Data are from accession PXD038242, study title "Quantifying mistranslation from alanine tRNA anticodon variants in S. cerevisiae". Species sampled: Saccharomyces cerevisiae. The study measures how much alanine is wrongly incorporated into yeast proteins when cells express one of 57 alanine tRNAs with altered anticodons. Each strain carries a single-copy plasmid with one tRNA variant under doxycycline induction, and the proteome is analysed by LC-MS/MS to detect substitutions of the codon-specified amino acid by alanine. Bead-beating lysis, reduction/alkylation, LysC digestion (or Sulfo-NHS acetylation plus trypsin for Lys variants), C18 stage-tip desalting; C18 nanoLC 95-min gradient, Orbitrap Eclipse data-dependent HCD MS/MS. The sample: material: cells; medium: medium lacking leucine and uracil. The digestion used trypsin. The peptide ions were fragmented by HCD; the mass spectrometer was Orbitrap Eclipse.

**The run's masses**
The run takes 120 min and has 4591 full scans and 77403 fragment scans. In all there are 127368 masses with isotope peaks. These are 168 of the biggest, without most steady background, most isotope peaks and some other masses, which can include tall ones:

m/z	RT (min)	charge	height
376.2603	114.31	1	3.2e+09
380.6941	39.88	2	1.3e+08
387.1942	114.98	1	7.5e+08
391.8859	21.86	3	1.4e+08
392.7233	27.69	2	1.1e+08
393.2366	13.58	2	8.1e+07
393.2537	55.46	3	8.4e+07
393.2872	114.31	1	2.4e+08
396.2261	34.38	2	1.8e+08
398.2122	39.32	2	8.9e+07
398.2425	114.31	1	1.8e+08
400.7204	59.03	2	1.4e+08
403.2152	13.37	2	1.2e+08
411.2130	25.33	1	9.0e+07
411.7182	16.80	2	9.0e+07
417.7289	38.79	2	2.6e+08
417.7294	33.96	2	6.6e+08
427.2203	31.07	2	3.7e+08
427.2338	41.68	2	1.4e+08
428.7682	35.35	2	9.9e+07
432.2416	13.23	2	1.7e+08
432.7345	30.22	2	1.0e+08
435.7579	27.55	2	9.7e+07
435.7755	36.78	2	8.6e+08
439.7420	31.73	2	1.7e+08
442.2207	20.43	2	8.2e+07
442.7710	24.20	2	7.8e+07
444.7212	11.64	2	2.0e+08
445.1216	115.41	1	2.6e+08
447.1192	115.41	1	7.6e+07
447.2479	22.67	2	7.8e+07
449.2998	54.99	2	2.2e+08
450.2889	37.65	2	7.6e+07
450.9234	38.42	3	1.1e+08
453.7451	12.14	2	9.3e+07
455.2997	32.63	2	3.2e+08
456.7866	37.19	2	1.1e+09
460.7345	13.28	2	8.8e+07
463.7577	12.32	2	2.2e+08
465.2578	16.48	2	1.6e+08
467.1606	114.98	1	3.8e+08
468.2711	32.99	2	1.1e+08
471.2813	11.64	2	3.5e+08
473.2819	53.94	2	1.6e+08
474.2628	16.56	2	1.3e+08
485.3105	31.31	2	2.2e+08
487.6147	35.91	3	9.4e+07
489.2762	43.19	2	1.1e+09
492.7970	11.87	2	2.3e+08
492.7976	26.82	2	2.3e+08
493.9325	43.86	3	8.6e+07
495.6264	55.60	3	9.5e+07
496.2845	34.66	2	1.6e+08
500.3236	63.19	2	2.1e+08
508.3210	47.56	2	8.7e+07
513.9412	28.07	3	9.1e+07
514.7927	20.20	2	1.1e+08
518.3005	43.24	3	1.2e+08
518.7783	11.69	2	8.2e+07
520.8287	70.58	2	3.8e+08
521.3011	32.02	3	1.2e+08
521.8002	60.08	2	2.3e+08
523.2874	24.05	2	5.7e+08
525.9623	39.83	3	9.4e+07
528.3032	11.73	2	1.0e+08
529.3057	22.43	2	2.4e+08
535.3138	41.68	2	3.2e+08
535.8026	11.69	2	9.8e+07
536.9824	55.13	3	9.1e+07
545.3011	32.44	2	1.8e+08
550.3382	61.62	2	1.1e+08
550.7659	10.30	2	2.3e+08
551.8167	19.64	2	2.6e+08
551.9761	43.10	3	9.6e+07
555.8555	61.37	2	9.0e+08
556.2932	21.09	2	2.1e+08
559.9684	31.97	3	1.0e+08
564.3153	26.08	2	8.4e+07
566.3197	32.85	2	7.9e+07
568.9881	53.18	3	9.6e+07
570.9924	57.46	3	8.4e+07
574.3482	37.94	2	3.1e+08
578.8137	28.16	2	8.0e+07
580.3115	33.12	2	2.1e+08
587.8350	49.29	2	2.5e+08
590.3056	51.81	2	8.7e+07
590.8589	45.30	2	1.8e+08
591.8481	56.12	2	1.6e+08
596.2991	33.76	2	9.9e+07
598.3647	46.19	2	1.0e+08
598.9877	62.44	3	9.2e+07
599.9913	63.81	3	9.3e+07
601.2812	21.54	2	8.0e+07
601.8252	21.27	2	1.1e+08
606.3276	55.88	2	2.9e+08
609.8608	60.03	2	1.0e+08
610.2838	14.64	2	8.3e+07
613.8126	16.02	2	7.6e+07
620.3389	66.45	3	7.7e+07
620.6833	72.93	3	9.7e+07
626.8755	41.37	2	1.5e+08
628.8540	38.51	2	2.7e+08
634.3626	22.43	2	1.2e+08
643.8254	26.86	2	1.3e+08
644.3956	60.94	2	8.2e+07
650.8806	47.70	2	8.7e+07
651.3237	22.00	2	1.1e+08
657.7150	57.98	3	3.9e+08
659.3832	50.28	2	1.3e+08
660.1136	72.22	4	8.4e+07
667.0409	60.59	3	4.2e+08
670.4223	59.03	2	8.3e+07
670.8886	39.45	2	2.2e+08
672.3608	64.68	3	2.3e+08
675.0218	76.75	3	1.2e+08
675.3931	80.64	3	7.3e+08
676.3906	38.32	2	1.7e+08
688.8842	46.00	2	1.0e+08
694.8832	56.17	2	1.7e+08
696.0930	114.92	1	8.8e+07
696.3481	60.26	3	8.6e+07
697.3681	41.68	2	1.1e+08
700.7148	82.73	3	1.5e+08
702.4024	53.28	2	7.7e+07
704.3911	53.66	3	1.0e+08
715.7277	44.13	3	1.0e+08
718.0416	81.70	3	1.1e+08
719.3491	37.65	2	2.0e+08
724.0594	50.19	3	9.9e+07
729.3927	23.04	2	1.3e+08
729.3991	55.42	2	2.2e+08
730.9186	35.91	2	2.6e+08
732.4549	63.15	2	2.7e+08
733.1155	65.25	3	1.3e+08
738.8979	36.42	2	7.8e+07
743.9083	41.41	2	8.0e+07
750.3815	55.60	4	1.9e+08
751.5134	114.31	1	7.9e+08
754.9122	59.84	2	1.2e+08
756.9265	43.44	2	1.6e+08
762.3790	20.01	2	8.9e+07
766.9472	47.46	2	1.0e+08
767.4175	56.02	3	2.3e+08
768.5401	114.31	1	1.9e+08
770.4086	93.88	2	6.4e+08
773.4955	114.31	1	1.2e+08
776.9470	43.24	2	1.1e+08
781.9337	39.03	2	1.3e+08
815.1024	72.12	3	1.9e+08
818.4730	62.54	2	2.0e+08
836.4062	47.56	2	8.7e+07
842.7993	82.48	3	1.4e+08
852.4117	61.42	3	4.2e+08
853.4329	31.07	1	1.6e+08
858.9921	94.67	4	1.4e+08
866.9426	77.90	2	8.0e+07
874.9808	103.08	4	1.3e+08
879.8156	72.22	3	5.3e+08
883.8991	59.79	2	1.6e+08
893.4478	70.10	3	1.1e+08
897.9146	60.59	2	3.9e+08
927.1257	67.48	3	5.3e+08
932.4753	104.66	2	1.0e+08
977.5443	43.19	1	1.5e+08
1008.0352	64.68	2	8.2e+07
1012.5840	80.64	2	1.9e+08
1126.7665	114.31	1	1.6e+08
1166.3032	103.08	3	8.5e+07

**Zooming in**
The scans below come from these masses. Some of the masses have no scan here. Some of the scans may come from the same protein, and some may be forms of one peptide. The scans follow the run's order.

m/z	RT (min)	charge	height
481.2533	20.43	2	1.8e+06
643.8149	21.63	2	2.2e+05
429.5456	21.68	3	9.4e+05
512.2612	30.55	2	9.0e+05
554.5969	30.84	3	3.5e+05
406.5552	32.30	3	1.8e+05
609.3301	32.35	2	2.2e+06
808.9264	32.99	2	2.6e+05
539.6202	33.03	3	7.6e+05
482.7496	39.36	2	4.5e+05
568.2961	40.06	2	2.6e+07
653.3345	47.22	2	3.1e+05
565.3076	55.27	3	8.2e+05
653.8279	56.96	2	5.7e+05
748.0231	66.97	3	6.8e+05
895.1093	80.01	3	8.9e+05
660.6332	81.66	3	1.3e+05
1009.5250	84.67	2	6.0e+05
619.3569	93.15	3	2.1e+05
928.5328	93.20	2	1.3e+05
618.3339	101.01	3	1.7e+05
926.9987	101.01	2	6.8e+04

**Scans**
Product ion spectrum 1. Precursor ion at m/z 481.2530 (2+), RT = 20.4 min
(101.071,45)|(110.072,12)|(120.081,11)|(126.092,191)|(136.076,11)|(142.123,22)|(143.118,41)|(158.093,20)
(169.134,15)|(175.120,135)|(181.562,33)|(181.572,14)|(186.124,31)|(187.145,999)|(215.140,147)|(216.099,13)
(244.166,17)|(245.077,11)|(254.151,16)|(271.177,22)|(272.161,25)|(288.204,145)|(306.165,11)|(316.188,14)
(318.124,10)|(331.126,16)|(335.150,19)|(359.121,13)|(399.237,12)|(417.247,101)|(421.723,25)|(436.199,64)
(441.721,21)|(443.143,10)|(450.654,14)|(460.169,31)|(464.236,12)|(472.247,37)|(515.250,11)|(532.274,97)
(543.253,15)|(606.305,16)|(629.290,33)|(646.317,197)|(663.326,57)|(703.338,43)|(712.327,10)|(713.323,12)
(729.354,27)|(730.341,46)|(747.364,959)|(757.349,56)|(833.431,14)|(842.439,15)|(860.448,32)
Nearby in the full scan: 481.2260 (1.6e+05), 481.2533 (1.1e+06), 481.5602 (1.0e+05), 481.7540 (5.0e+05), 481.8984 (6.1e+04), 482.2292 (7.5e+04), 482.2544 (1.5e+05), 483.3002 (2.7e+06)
Sequence: TLTNDEIR - 0.99
Source protein: Uncharacterized protein YOL098C (YOL098C, Q12496)
Identified fragments: 175.120 = y(1); 288.204 = y(2); 417.247 = y(3); 532.274 = y(4); 646.317 = y(5); 747.364 = y(6); 860.448 = y(7); 215.140 = b(2); 316.188 = b(3); 158.093 = y(1)-NH3; 271.177 = y(2)-NH3; 399.237 = y(3)-H2O; 515.250 = y(4)-NH3; 629.290 = y(5)-NH3; 729.354 = y(6)-H2O; 730.341 = y(6)-NH3; 842.439 = y(7)-H2O; 421.723 = y(7)-H2O^2+; 187.145 = a(2); 472.247 = parent-H2O^2+; 216.099 = internal TN; 245.077 = internal DE; 331.126 = internal TND; 359.121 = internal NDE; 460.169 = internal TNDE

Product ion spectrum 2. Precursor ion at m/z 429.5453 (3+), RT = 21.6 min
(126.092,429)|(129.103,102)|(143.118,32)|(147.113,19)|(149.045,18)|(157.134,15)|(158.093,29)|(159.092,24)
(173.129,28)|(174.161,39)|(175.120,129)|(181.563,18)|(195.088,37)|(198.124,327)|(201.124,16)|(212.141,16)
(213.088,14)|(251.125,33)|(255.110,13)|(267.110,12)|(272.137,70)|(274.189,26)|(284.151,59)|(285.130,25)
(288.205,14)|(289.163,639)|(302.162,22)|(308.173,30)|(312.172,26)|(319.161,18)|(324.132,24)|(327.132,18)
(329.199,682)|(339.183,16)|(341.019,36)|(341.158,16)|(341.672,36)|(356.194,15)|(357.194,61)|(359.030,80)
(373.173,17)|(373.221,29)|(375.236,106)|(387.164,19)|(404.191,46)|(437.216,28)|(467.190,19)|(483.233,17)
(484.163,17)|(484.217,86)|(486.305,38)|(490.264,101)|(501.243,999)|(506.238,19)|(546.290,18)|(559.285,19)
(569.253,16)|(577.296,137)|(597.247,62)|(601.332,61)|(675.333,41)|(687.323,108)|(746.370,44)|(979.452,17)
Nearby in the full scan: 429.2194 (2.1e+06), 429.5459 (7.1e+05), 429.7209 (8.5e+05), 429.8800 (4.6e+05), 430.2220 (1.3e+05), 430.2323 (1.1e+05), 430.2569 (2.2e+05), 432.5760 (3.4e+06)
Sequence: LGHEC(cam)LSDTVR - 0.90
Source protein: Nucleoporin NUP120 (NUP120, P35729)
Identified fragments: 175.120 = y(1); 274.189 = y(2); 375.236 = y(3); 490.264 = y(4); 577.296 = y(5); 979.452 = y(8); 308.173 = b(3); 437.216 = b(4); 597.247 = b(5); 158.093 = y(1)-NH3; 559.285 = y(5)-H2O; 143.118 = a(2); 569.253 = a(5)

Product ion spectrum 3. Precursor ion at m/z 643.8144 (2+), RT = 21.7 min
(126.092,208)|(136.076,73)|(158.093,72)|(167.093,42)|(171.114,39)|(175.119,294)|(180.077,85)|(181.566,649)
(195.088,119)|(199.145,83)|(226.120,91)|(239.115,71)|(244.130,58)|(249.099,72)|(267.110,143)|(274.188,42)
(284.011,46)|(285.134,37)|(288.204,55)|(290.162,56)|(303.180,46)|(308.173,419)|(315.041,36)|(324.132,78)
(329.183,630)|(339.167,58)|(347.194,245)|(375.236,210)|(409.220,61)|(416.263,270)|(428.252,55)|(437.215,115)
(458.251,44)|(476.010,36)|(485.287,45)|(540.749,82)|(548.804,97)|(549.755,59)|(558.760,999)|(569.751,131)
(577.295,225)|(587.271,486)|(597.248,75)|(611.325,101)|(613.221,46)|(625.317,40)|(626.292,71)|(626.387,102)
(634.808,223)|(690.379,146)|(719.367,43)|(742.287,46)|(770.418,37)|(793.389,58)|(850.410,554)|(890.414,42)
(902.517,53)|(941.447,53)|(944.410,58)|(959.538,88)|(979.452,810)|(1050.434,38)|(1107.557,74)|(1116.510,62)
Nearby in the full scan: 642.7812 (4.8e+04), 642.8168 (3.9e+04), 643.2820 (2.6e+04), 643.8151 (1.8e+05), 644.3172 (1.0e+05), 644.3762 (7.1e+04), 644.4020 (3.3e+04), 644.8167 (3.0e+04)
The same neutral mass as scan 2, in a different charge state and at about the same time. Recurring here: scan 2's b(3), b(4), b(5), y(1), y(2), y(3), y(5) and y(8).
Sequence: LGHEC(cam)LSDTVR - 0.99
Source protein: Nucleoporin NUP120 (NUP120, P35729)
Identified fragments: 175.119 = y(1); 274.188 = y(2); 375.236 = y(3); 577.295 = y(5); 690.379 = y(6); 850.410 = y(7); 979.452 = y(8); 1116.510 = y(9); 558.760 = y(9)^2+; 587.271 = y(10)^2+; 171.114 = b(2); 308.173 = b(3); 437.215 = b(4); 597.248 = b(5); 158.093 = y(1)-NH3; 549.755 = y(9)-H2O^2+; 290.162 = b(3)-H2O; 409.220 = a(4); 634.808 = parent-H2O^2+; 167.093 = internal GH-CO; 195.088 = internal GH; 239.115 = internal HE-CO; 249.099 = internal HE-H2O; 267.110 = internal HE; 324.132 = internal GHE

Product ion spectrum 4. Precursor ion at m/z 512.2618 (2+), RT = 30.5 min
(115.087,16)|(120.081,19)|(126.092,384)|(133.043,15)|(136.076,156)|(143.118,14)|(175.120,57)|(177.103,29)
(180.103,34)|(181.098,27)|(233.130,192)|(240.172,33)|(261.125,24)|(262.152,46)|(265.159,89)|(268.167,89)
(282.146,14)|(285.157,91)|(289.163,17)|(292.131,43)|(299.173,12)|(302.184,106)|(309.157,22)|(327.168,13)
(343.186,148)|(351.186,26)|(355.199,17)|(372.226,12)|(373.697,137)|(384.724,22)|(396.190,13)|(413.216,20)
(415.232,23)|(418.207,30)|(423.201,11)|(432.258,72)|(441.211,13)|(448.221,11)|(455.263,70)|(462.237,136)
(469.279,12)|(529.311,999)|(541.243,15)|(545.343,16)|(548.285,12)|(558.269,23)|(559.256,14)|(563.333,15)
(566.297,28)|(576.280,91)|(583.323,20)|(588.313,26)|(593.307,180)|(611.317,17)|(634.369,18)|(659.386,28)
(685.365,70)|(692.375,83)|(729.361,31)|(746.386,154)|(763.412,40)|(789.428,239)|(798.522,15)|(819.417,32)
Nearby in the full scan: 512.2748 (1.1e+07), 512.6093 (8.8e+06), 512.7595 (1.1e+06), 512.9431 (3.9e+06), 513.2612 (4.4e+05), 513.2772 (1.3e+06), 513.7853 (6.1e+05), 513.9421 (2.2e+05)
Sequence: GFC(cam)NLK(ac)SR - 0.90
Source protein: Nucleoporin NUP120 (NUP120, P35729)
Identified fragments: 175.120 = y(1); 262.152 = y(2); 432.258 = y(3); 545.343 = y(4); 659.386 = y(5); 819.417 = y(6); 415.232 = y(3)-NH3; 177.103 = a(2); 120.081 = F immonium; 126.092 = K(ac)-NH3 immonium; 133.043 = C(cam) immonium; 143.118 = K(ac) immonium

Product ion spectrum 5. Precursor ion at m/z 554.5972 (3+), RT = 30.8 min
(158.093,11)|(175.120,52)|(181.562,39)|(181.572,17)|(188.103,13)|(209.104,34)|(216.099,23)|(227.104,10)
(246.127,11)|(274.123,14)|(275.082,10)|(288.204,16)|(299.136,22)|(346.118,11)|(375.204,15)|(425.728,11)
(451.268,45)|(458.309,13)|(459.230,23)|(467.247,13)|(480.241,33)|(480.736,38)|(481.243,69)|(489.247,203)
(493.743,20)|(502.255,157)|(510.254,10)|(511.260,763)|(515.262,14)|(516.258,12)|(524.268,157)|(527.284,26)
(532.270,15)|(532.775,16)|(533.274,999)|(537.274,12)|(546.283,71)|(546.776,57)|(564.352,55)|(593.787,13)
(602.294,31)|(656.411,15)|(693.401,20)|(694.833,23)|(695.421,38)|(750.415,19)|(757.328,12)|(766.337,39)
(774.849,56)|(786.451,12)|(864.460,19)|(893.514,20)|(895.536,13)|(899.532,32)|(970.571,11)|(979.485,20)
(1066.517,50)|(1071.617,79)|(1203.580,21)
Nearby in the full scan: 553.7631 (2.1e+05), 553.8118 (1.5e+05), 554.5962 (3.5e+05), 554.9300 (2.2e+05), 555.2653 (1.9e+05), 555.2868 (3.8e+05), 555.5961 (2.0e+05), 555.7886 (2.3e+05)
Sequence: LC(cam)NAHSDNGELYLR - 0.99
Source protein: Nucleoporin NUP120 (NUP120, P35729)
Identified fragments: 175.120 = y(1); 288.204 = y(2); 451.268 = y(3); 564.352 = y(4); 693.401 = y(5); 750.415 = y(6); 864.460 = y(7); 979.485 = y(8); 1066.517 = y(9); 1203.580 = y(10); 602.294 = y(10)^2+; 694.833 = y(12)^2+; 774.849 = y(13)^2+; 274.123 = b(2); 158.093 = y(1)-NH3; 481.243 = y(8)-H2O^2+; 766.337 = y(13)-NH3^2+; 246.127 = a(2)

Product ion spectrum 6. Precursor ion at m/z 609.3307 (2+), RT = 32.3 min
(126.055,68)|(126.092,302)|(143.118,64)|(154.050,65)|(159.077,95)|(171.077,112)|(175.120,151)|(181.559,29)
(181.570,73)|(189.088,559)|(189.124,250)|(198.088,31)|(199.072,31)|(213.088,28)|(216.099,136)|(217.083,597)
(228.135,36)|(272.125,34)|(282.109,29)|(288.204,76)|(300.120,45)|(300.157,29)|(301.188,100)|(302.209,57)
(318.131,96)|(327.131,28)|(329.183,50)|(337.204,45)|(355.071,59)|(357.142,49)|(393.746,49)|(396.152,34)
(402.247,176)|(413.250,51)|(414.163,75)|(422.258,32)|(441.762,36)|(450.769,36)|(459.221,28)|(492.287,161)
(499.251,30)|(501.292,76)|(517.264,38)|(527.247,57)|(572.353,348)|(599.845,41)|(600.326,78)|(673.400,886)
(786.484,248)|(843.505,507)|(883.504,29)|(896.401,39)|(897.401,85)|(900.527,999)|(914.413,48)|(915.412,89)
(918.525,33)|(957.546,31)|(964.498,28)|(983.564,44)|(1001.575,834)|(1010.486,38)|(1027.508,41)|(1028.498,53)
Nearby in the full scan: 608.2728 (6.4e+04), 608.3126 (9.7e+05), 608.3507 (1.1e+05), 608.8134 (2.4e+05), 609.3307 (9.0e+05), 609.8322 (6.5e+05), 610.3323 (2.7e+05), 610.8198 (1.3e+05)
Sequence: SETGGLTK(ac)NLR - 0.99
Source protein: Uncharacterized protein YOL098C (YOL098C, Q12496)
Identified fragments: 175.120 = y(1); 288.204 = y(2); 402.247 = y(3); 572.353 = y(4); 673.400 = y(5); 337.204 = y(5)^2+; 786.484 = y(6); 393.746 = y(6)^2+; 843.505 = y(7); 422.258 = y(7)^2+; 900.527 = y(8); 450.769 = y(8)^2+; 1001.575 = y(9); 501.292 = y(9)^2+; 217.083 = b(2); 318.131 = b(3); 413.250 = y(7)-H2O^2+; 883.504 = y(8)-NH3; 441.762 = y(8)-H2O^2+; 983.564 = y(9)-H2O; 492.287 = y(9)-H2O^2+; 199.072 = b(2)-H2O; 300.120 = b(3)-H2O; 357.142 = b(4)-H2O; 414.163 = b(5)-H2O; 527.247 = b(6)-H2O; 189.088 = a(2); 600.326 = parent-H2O^2+; 159.077 = internal TG; 198.088 = internal TGG-H2O; 216.099 = internal TGG; 228.135 = internal NL; 329.183 = internal TGGL; 126.092 = K(ac)-NH3 immonium; 143.118 = K(ac) immonium

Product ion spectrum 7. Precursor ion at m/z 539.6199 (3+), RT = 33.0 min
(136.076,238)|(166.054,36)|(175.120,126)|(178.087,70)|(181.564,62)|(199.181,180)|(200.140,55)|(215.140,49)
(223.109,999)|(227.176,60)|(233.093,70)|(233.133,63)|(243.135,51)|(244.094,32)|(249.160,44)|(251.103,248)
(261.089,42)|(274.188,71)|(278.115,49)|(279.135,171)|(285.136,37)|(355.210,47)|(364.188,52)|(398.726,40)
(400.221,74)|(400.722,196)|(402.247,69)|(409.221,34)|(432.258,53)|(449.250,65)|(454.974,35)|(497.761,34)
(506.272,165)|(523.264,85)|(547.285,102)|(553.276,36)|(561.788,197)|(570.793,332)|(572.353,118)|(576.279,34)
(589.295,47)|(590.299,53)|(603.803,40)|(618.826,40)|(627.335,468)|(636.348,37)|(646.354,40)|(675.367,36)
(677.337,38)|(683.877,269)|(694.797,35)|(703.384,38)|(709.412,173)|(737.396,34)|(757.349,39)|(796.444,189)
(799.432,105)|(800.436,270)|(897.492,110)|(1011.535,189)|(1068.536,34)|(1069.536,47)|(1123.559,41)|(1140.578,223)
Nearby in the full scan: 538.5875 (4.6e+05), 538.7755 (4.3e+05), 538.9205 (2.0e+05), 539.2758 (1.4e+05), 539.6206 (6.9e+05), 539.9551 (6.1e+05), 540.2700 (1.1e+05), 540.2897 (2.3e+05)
Sequence: SYIIENTSHK(ac)NIR - 0.99
Source protein: Nucleoporin NUP120 (NUP120, P35729)
Identified fragments: 175.120 = y(1); 402.247 = y(3); 572.353 = y(4); 709.412 = y(5); 355.210 = y(5)^2+; 796.444 = y(6); 398.726 = y(6)^2+; 897.492 = y(7); 449.250 = y(7)^2+; 1011.535 = y(8); 506.272 = y(8)^2+; 1140.578 = y(9); 570.793 = y(9)^2+; 627.335 = y(10)^2+; 683.877 = y(11)^2+; 251.103 = b(2); 364.188 = b(3); 497.761 = y(8)-NH3^2+; 1123.559 = y(9)-NH3; 561.788 = y(9)-H2O^2+; 618.826 = y(10)-NH3^2+; 675.367 = y(11)-NH3^2+; 233.093 = b(2)-H2O; 223.109 = a(2); 199.181 = internal II-CO; 215.140 = internal IE-CO; 227.176 = internal II; 243.135 = internal IE; 244.094 = internal EN; 136.076 = Y immonium

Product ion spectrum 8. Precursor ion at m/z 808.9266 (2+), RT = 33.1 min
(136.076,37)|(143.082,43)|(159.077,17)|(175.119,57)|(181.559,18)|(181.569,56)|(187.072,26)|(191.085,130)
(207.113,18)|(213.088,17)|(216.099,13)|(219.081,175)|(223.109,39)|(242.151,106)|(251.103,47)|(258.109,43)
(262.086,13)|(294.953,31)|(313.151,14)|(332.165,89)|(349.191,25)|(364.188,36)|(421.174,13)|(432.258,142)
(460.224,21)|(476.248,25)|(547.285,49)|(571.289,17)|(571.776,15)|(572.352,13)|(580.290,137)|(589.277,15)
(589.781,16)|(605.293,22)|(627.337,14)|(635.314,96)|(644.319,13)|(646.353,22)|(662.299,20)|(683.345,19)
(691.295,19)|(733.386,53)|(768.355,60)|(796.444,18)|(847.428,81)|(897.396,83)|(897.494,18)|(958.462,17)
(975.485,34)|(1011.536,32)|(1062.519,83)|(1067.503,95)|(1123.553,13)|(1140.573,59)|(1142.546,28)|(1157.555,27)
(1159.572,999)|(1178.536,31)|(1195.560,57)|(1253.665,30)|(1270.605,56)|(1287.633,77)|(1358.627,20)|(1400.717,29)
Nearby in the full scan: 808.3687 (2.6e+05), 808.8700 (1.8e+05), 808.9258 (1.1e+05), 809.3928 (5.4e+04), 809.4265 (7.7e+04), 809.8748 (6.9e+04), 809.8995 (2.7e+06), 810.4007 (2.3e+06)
Same neutral mass as scan 7, at another charge and at about the same time. Recurring here: that scan's b(3), y(1), y(4), y(6), y(7), y(8), y(9) and y(10)^2+.
Sequence: SYIIENTSHK(ac)NIR - 0.90
Source protein: Nucleoporin NUP120 (NUP120, P35729)
Identified fragments: 175.119 = y(1); 572.352 = y(4); 796.444 = y(6); 897.494 = y(7); 1011.536 = y(8); 1140.573 = y(9); 1253.665 = y(10); 627.337 = y(10)^2+; 251.103 = b(2); 364.188 = b(3); 1123.553 = y(9)-NH3; 223.109 = a(2); 136.076 = Y immonium

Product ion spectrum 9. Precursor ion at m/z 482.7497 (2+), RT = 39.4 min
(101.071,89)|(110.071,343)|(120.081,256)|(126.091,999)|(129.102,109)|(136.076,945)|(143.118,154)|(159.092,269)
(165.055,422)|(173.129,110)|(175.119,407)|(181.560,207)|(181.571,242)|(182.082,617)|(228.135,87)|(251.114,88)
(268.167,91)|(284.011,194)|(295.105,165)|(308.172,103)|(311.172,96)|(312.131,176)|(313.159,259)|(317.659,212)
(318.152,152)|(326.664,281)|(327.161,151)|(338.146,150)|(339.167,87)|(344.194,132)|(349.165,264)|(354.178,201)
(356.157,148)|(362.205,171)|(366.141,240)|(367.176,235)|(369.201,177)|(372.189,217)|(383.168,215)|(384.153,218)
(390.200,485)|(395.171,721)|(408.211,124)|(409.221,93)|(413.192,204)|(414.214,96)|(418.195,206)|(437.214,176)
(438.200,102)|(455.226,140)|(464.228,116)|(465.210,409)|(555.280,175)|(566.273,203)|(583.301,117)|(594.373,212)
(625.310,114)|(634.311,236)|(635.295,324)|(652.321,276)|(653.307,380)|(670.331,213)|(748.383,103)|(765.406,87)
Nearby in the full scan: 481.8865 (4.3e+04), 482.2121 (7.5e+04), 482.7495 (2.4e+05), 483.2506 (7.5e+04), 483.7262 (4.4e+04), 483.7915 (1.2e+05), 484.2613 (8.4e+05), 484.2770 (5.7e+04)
Sequence: QFHK(ac)SLY - 0.98
Source protein: Uncharacterized protein YOL098C (YOL098C, Q12496)
Identified fragments: 182.082 = y(1); 413.192 = b(3); 583.301 = b(4); 670.331 = b(5); 566.273 = b(4)-NH3; 652.321 = b(5)-H2O; 653.307 = b(5)-NH3; 326.664 = b(5)-H2O^2+; 327.161 = b(5)-NH3^2+; 765.406 = b(6)-H2O; 101.071 = a(1); 110.071 = H immonium; 120.081 = F immonium; 126.091 = K(ac)-NH3 immonium; 136.076 = Y immonium; 143.118 = K(ac) immonium

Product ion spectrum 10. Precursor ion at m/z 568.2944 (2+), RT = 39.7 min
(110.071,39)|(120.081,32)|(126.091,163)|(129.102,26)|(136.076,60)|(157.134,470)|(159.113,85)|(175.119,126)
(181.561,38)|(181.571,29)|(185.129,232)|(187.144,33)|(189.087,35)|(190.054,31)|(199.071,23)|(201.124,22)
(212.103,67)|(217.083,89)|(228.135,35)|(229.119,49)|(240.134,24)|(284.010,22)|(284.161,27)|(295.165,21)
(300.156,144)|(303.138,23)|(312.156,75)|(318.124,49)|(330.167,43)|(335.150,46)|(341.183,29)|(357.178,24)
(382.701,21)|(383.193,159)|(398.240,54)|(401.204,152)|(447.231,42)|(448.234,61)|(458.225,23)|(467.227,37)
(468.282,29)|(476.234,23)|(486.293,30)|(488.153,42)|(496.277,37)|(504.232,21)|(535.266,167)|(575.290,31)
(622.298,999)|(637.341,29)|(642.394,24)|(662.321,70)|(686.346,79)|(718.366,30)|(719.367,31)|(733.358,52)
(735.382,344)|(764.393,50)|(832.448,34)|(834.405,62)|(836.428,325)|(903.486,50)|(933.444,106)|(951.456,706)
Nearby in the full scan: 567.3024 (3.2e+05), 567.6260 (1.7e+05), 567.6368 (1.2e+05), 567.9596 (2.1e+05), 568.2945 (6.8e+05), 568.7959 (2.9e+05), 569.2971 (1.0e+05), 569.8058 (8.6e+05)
Sequence: ALDTISSIC(cam)R - 0.99
Source protein: Uncharacterized protein YOL098C (YOL098C, Q12496)
Identified fragments: 175.119 = y(1); 335.150 = y(2); 448.234 = y(3); 535.266 = y(4); 622.298 = y(5); 735.382 = y(6); 836.428 = y(7); 951.456 = y(8); 476.234 = y(8)^2+; 185.129 = b(2); 300.156 = b(3); 401.204 = b(4); 318.124 = y(2)-NH3; 303.138 = y(5)-NH3^2+; 933.444 = y(8)-H2O; 467.227 = y(8)-H2O^2+; 383.193 = b(4)-H2O; 496.277 = b(5)-H2O; 157.134 = a(2); 189.087 = internal DT-CO; 199.071 = internal DT-H2O; 201.124 = internal IS; 217.083 = internal DT; 229.119 = internal LD; 312.156 = internal LDT-H2O; 330.167 = internal LDT

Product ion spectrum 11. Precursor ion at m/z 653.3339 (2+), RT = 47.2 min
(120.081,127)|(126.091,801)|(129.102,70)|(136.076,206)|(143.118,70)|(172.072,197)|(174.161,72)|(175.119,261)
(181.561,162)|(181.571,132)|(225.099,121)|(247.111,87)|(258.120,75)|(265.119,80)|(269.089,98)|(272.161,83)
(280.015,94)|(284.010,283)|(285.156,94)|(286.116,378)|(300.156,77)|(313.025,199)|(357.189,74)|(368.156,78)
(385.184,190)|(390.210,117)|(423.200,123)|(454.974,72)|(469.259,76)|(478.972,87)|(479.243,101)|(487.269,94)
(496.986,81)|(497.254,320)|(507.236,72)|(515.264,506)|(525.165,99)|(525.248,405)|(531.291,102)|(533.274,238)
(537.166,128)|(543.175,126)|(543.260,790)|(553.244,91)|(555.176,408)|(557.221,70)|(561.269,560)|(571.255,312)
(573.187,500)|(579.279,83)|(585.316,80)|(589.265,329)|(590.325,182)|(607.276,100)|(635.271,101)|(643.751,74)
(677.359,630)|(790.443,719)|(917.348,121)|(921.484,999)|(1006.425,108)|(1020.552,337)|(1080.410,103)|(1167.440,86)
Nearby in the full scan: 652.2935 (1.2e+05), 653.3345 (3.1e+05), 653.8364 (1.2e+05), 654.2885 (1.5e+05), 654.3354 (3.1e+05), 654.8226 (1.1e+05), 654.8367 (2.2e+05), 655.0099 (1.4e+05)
Sequence: NGNVMLSSLTNR - 0.99
Source protein: Uncharacterized protein YOL098C (YOL098C, Q12496)
Identified fragments: 175.119 = y(1); 390.210 = y(3); 590.325 = y(5); 677.359 = y(6); 790.443 = y(7); 921.484 = y(8); 1020.552 = y(9); 172.072 = b(2); 286.116 = b(3); 385.184 = b(4); 269.089 = b(3)-NH3; 368.156 = b(4)-NH3; 258.120 = a(3); 357.189 = a(4)

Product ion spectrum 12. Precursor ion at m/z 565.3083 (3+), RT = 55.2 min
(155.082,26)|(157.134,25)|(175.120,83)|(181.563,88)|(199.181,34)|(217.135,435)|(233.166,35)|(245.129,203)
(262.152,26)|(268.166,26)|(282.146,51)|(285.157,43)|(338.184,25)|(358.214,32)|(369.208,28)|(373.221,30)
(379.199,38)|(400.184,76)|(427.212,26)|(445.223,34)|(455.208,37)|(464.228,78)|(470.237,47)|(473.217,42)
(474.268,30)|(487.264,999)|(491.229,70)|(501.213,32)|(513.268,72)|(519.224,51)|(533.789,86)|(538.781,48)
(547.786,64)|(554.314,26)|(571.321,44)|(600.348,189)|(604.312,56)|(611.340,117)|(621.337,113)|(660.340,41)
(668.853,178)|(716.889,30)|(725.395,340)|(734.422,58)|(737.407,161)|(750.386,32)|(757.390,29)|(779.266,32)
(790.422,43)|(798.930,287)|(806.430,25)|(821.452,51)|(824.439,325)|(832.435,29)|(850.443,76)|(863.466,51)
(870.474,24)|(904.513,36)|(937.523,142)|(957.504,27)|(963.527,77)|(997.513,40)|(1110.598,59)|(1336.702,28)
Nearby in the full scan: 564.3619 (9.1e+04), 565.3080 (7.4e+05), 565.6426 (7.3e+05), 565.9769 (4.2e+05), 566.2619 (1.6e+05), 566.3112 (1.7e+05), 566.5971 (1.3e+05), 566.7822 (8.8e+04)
Sequence: PFLDNK(ac)LSHIPQSR - 0.99
Source protein: Uncharacterized protein YOL098C (YOL098C, Q12496)
Identified fragments: 175.120 = y(1); 262.152 = y(2); 487.264 = y(4); 600.348 = y(5); 737.407 = y(6); 369.208 = y(6)^2+; 824.439 = y(7); 937.523 = y(8); 554.314 = y(9)^2+; 611.340 = y(10)^2+; 1336.702 = y(11); 668.853 = y(11)^2+; 725.395 = y(12)^2+; 798.930 = y(13)^2+; 245.129 = b(2); 358.214 = b(3); 757.390 = b(6); 379.199 = b(6)^2+; 870.474 = b(7); 957.504 = b(8); 547.786 = b(9)^2+; 716.889 = b(12)^2+; 470.237 = y(4)-NH3; 806.430 = y(7)-H2O; 660.340 = y(11)-NH3^2+; 790.422 = y(13)-NH3^2+; 538.781 = b(9)-H2O^2+; 217.135 = a(2); 285.157 = internal NK(ac); 338.184 = internal LSH; 400.184 = internal DNK(ac); 513.268 = internal LDNK(ac)

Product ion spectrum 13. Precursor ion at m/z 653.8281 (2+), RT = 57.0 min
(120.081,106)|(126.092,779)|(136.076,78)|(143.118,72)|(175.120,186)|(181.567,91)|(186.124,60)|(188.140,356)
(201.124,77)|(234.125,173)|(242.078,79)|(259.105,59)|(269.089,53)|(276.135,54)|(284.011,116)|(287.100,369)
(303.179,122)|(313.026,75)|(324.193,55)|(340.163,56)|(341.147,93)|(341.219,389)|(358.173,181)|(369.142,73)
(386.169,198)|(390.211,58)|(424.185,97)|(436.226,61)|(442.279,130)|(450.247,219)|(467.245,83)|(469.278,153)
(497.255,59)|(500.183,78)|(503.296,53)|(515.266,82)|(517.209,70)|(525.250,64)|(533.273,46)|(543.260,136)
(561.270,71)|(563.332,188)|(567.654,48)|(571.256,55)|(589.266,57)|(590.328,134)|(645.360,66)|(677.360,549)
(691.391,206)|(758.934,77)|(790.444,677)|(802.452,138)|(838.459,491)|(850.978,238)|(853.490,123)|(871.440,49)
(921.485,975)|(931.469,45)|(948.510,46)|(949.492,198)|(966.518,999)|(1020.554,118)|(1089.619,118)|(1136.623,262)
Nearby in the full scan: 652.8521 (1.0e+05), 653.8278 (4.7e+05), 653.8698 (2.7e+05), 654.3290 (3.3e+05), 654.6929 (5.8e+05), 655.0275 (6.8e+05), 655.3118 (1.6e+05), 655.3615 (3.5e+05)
Compared with scan 11, the neutral mass is about 0.99 Da heavier. Shared peaks include that scan's y(1), y(3), y(5), y(6), y(7), y(8) and y(9). Shifted by that mass: that scan's b(3) to 287.100, b(4) to 386.169.
Sequence: N(deam)GNVMLSSLTNR - 0.80; else NGN(deam)VMLSSLTNR - 0.15
Positional isomers that this scan does not fully resolve.
Source protein: Uncharacterized protein YOL098C (YOL098C, Q12496)
Identified fragments for the first candidate: 175.120 = y(1); 390.211 = y(3); 503.296 = y(4); 590.328 = y(5); 677.360 = y(6); 790.444 = y(7); 921.485 = y(8); 1020.554 = y(9); 287.100 = b(3); 386.169 = b(4); 517.209 = b(5); 269.089 = b(3)-H2O; 369.142 = b(4)-NH3; 500.183 = b(5)-NH3; 259.105 = a(3); 358.173 = a(4)

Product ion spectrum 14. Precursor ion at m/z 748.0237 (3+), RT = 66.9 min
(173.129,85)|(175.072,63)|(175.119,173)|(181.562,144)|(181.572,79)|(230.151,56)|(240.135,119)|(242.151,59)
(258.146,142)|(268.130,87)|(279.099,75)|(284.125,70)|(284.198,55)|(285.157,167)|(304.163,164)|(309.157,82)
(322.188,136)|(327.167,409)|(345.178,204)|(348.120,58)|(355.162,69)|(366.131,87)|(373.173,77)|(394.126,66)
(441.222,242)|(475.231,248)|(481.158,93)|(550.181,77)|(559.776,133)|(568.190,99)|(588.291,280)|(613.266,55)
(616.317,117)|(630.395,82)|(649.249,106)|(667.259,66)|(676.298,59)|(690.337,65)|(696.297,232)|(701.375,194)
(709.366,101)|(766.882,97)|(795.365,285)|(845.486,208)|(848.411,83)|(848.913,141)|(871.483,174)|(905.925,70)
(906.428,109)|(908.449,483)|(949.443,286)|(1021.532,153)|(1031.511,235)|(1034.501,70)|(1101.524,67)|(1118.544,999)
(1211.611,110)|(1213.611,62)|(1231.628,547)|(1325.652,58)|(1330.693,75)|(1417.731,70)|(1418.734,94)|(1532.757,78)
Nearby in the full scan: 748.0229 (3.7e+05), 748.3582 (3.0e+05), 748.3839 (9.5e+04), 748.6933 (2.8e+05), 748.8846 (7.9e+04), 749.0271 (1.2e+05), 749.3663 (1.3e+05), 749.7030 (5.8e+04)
Sequence: SSK(ac)SDYDSVISC(cam)K(ac)LFHER - 0.90
Source protein: Nucleoporin NUP120 (NUP120, P35729)
Identified fragments: 175.119 = y(1); 304.163 = y(2); 441.222 = y(3); 588.291 = y(4); 701.375 = y(5); 871.483 = y(6); 1031.511 = y(7); 1118.544 = y(8); 559.776 = y(8)^2+; 1231.628 = y(9); 616.317 = y(9)^2+; 1330.693 = y(10); 1417.731 = y(11); 709.366 = y(11)^2+; 1532.757 = y(12); 766.882 = y(12)^2+; 848.411 = y(13)^2+; 905.925 = y(14)^2+; 949.443 = y(15)^2+; 1034.501 = y(16)^2+; 175.072 = b(2); 345.178 = b(3); 1101.524 = y(8)-NH3; 1213.611 = y(9)-H2O; 327.167 = b(3)-H2O; 230.151 = internal SK(ac)-CO; 240.135 = internal SK(ac)-H2O; 258.146 = internal SK(ac); 279.099 = internal DY; 284.198 = internal K(ac)L; 348.120 = internal SDY-H2O; 355.162 = internal K(ac)SD-H2O; 366.131 = internal SDY; 373.173 = internal K(ac)SD; 394.126 = internal DYD; 481.158 = internal SDYD; 848.913 = y(13)^2+ iso1; 906.428 = y(14)^2+ iso1; 1418.734 = y(11) iso1

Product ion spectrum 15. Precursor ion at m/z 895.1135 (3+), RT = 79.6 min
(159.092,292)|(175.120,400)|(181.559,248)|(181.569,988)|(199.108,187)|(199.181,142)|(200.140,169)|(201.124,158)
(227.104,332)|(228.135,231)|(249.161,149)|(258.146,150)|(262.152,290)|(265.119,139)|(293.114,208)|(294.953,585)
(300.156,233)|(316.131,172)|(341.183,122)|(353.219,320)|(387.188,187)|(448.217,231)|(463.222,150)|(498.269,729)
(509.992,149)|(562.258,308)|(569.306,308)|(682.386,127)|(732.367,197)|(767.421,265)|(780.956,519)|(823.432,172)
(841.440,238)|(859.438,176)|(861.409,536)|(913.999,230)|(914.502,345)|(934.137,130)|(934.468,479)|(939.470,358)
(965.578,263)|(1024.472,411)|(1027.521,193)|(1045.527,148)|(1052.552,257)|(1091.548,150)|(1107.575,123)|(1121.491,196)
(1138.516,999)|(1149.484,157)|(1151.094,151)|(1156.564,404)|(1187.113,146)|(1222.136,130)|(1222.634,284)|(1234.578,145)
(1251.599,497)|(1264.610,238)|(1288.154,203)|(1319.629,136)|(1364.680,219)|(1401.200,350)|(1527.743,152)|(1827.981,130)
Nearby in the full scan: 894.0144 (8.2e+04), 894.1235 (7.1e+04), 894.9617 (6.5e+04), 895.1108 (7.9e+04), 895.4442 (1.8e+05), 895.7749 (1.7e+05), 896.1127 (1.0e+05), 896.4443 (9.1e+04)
Sequence: QVVENTK(ac)WEYLLNYEK(ac)NGESR - 0.90
Source protein: Uncharacterized protein YOL098C (YOL098C, Q12496)
Identified fragments: 175.120 = y(1); 262.152 = y(2); 448.217 = y(4); 562.258 = y(5); 732.367 = y(6); 861.409 = y(7); 1024.472 = y(8); 1138.516 = y(9); 1251.599 = y(10); 1364.680 = y(11); 1527.743 = y(12); 228.135 = b(2); 841.440 = b(7); 1027.521 = b(8); 1156.564 = b(9); 1319.629 = b(10); 1121.491 = y(9)-NH3; 1234.578 = y(10)-NH3; 823.432 = b(7)-H2O; 200.140 = a(2); 463.222 = internal YEK(ac); 159.092 = W immonium

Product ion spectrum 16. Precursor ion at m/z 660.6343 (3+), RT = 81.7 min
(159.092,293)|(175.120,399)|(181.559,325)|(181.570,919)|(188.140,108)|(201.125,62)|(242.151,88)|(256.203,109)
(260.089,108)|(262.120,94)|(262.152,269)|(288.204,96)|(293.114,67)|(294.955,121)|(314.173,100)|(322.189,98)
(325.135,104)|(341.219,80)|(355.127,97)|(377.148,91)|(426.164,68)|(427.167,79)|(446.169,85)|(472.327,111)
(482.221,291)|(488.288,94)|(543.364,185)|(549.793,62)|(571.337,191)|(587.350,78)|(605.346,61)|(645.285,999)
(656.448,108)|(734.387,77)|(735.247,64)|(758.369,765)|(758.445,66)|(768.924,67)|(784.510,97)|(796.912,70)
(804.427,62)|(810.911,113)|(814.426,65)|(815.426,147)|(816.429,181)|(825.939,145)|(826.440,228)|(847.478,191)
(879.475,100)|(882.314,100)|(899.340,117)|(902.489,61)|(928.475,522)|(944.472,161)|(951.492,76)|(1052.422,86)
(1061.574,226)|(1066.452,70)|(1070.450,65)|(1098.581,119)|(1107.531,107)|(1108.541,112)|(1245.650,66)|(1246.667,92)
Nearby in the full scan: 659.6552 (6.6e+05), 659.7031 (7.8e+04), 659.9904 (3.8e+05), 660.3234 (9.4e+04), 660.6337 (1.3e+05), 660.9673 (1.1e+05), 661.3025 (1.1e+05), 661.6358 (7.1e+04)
Sequence: SGDWEC(cam)FK(ac)K(ac)LYC(cam)FR - 0.90
Source protein: Nucleoporin NUP120 (NUP120, P35729)
Identified fragments: 175.120 = y(1); 322.189 = y(2); 482.221 = y(3); 645.285 = y(4); 758.369 = y(5); 928.475 = y(6); 1098.581 = y(7); 549.793 = y(7)^2+; 1245.650 = y(8); 260.089 = b(3); 446.169 = b(4); 735.247 = b(6); 882.314 = b(7); 1052.422 = b(8); 488.288 = internal FK(ac)K(ac); 159.092 = W immonium

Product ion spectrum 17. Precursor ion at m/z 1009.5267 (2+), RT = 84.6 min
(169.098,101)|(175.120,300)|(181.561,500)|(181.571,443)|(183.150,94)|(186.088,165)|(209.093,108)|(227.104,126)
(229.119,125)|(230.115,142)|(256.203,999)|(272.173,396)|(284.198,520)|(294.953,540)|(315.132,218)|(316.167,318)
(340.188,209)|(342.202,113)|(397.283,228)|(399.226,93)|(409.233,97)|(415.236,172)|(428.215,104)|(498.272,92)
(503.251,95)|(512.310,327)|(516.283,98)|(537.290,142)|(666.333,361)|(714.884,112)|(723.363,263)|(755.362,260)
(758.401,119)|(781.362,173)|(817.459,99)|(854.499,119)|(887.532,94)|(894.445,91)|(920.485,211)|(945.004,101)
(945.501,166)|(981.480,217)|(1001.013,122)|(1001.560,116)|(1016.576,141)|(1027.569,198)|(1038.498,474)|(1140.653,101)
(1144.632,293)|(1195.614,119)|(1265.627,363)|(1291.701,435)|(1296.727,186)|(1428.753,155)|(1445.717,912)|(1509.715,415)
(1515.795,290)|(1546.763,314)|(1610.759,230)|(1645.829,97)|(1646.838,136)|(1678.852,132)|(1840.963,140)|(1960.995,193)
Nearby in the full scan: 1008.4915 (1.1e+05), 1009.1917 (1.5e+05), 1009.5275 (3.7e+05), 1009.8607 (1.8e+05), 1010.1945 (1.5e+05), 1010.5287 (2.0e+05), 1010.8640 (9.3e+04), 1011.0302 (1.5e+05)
Sequence: no reliable match

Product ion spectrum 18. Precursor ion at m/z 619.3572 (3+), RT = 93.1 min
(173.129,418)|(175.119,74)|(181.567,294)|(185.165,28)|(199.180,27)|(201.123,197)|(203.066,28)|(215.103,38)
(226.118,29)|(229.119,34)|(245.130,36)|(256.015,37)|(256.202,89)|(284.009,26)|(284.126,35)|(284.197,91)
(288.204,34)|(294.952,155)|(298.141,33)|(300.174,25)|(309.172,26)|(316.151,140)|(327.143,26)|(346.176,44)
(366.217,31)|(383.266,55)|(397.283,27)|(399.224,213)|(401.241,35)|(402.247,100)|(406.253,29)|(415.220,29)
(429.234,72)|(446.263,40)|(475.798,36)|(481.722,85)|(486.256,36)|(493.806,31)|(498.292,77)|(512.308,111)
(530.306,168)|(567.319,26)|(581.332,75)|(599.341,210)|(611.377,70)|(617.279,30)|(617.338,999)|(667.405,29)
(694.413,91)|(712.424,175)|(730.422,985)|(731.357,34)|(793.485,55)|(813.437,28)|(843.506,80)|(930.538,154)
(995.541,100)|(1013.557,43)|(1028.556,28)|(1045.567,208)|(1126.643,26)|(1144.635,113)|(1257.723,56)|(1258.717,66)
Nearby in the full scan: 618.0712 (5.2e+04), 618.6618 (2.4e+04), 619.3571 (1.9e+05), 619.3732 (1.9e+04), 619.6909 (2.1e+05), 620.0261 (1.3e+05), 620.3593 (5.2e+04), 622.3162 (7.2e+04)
Sequence: TVDIK(ac)IVDSILSQNLR - 0.99
Source protein: Nucleoporin NUP120 (NUP120, P35729)
Identified fragments: 175.119 = y(1); 288.204 = y(2); 402.247 = y(3); 530.306 = y(4); 617.338 = y(5); 309.172 = y(5)^2+; 730.422 = y(6); 843.506 = y(7); 930.538 = y(8); 1045.567 = y(9); 1144.635 = y(10); 1257.723 = y(11); 201.123 = b(2); 316.151 = b(3); 429.234 = b(4); 599.341 = b(5); 300.174 = b(5)^2+; 712.424 = b(6); 406.253 = b(7)^2+; 1013.557 = b(9); 1126.643 = b(10); 298.141 = b(3)-H2O; 581.332 = b(5)-H2O; 694.413 = b(6)-H2O; 793.485 = b(7)-H2O; 995.541 = b(9)-H2O; 173.129 = a(2); 401.241 = a(4); 203.066 = internal DS; 215.103 = internal VD; 229.119 = internal DI; 256.202 = internal IK(ac)-CO; 284.197 = internal IK(ac); 383.266 = internal K(ac)IV; 397.283 = internal IK(ac)I; 399.224 = internal DIK(ac); 415.220 = internal IVDS; 498.292 = internal VDIK(ac); 512.308 = internal DIK(ac)I; 1258.717 = y(11) iso1

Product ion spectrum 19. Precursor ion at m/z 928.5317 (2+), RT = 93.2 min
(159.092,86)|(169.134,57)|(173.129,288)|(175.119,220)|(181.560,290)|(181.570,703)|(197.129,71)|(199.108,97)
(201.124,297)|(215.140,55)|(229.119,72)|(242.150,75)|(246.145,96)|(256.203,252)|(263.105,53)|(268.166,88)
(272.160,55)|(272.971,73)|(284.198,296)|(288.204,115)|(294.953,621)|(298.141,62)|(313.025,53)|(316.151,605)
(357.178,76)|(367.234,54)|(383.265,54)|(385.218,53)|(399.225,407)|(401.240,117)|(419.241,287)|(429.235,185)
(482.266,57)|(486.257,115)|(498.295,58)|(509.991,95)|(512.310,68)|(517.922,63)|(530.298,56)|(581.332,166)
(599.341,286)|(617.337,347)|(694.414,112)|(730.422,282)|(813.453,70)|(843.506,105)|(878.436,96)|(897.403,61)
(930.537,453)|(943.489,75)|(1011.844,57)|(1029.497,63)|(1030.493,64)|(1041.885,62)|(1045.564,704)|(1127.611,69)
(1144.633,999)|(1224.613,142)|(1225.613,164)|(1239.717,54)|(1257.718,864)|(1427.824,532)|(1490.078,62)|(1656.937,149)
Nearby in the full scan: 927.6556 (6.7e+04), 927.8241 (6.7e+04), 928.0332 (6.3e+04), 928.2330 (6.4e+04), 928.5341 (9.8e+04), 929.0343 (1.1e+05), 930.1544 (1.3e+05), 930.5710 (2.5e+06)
The same neutral mass as scan 18, in a different charge state and at about the same time. Shared peaks include that scan's y(2), y(5), y(6), y(7), y(8), y(9), y(10) and y(11).
Sequence: TVDIK(ac)IVDSILSQNLR - 0.99
Source protein: Nucleoporin NUP120 (NUP120, P35729)
Identified fragments: 175.119 = y(1); 288.204 = y(2); 617.337 = y(5); 730.422 = y(6); 843.506 = y(7); 930.537 = y(8); 1045.564 = y(9); 1144.633 = y(10); 1257.718 = y(11); 1427.824 = y(12); 201.124 = b(2); 316.151 = b(3); 429.235 = b(4); 599.341 = b(5); 1239.717 = b(11); 385.218 = y(3)-NH3; 1127.611 = y(10)-NH3; 298.141 = b(3)-H2O; 581.332 = b(5)-H2O; 694.414 = b(6)-H2O; 173.129 = a(2); 401.240 = a(4); 229.119 = internal DI; 256.203 = internal IK(ac)-CO; 284.198 = internal IK(ac); 383.265 = internal K(ac)IV; 399.225 = internal DIK(ac); 498.295 = internal VDIK(ac); 512.310 = internal DIK(ac)I

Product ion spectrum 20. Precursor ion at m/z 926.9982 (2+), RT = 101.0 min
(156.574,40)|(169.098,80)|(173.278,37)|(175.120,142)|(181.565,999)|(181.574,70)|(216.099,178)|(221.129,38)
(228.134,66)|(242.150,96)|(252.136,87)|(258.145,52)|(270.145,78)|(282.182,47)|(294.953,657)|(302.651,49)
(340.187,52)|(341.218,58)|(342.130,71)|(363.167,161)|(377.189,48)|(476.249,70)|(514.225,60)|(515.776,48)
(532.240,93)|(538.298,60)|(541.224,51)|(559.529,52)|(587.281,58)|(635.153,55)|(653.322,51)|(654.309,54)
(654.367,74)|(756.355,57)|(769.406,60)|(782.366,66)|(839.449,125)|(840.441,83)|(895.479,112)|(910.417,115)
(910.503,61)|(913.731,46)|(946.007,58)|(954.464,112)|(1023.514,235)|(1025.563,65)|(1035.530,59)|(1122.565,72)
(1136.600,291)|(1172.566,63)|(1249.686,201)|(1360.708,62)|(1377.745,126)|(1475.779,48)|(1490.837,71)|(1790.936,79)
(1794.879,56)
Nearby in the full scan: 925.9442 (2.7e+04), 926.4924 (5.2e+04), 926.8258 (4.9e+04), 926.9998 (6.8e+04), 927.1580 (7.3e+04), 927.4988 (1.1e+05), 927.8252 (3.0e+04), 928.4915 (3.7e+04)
Sequence: TNFLQLLLQEDIYSR - 0.99
Source protein: Nucleoporin NUP120 (NUP120, P35729)
Identified fragments: 175.120 = y(1); 538.298 = y(4); 653.322 = y(5); 782.366 = y(6); 910.417 = y(7); 1023.514 = y(8); 1136.600 = y(9); 1249.686 = y(10); 1377.745 = y(11); 1490.837 = y(12); 216.099 = b(2); 363.167 = b(3); 476.249 = b(4); 1360.708 = y(11)-NH3; 587.281 = b(5)-NH3

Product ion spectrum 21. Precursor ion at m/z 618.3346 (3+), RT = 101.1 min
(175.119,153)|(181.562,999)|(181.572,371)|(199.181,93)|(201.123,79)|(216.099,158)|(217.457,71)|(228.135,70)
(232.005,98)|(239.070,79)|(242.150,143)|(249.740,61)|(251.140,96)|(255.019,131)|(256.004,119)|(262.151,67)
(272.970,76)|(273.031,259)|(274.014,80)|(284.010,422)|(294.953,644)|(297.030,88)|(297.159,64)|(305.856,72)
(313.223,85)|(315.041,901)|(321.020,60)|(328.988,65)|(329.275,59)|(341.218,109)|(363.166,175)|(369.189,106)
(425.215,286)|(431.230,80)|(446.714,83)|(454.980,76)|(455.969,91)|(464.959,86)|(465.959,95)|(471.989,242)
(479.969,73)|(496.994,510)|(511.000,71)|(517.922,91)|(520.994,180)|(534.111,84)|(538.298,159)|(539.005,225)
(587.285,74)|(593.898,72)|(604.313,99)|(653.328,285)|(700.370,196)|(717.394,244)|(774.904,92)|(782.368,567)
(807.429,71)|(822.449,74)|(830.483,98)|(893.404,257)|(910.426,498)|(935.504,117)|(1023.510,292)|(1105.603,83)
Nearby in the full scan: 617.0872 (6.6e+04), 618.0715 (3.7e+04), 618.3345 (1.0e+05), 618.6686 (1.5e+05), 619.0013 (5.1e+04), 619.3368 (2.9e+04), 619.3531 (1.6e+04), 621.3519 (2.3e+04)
Same neutral mass as scan 20, in a different charge state and at about the same time. Shared peaks include scan 20's b(2), b(3), y(1), y(4), y(5), y(6), y(7) and y(8).
Sequence: TNFLQLLLQEDIYSR - 0.99
Source protein: Nucleoporin NUP120 (NUP120, P35729)
Identified fragments: 175.119 = y(1); 262.151 = y(2); 425.215 = y(3); 538.298 = y(4); 653.328 = y(5); 782.368 = y(6); 910.426 = y(7); 1023.510 = y(8); 216.099 = b(2); 363.166 = b(3); 604.313 = b(5); 717.394 = b(6); 830.483 = b(7); 893.404 = y(7)-NH3; 446.714 = y(7)-H2O^2+; 587.285 = b(5)-NH3; 700.370 = b(6)-NH3

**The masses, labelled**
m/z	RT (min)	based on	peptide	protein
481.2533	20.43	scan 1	TLTNDEIR	YOL098C
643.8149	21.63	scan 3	LGHEC(cam)LSDTVR	NUP120
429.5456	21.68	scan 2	LGHEC(cam)LSDTVR	NUP120
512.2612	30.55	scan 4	GFC(cam)NLK(ac)SR	NUP120
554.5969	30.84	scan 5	LC(cam)NAHSDNGELYLR	NUP120
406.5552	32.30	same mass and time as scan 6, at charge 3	SETGGLTK(ac)NLR	YOL098C
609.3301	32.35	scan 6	SETGGLTK(ac)NLR	YOL098C
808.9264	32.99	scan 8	SYIIENTSHK(ac)NIR	NUP120
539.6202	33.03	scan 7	SYIIENTSHK(ac)NIR	NUP120
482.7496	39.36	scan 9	QFHK(ac)SLY	YOL098C
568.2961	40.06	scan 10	ALDTISSIC(cam)R	YOL098C
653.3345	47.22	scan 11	NGNVMLSSLTNR	YOL098C
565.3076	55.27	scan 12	PFLDNK(ac)LSHIPQSR	YOL098C
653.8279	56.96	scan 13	N(deam)GNVMLSSLTNR (site uncertain)	YOL098C
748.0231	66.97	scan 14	SSK(ac)SDYDSVISC(cam)K(ac)LFHER	NUP120
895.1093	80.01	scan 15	QVVENTK(ac)WEYLLNYEK(ac)NGESR	YOL098C
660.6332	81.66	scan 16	SGDWEC(cam)FK(ac)K(ac)LYC(cam)FR	NUP120
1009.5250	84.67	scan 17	not assigned	-
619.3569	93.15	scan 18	TVDIK(ac)IVDSILSQNLR	NUP120
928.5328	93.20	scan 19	TVDIK(ac)IVDSILSQNLR	NUP120
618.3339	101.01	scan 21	TNFLQLLLQEDIYSR	NUP120
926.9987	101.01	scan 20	TNFLQLLLQEDIYSR	NUP120

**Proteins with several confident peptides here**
- Scans 1, 6, 9, 10, 11, 12, 13 and 15: 7 peptides of Uncharacterized protein YOL098C (YOL098C, Q12496). These scans cover residues 182-207, 248-261, 376-396, 691-702 and 799-808 of its 1037 residues.
- Scans 2, 3, 4, 5, 7, 8, 14, 16, 18, 19, 20 and 21: 8 peptides of Nucleoporin NUP120 (NUP120, P35729). These scans cover residues 215-232, 407-414, 726-738, 891-916 and 925-968 of its 1037 residues.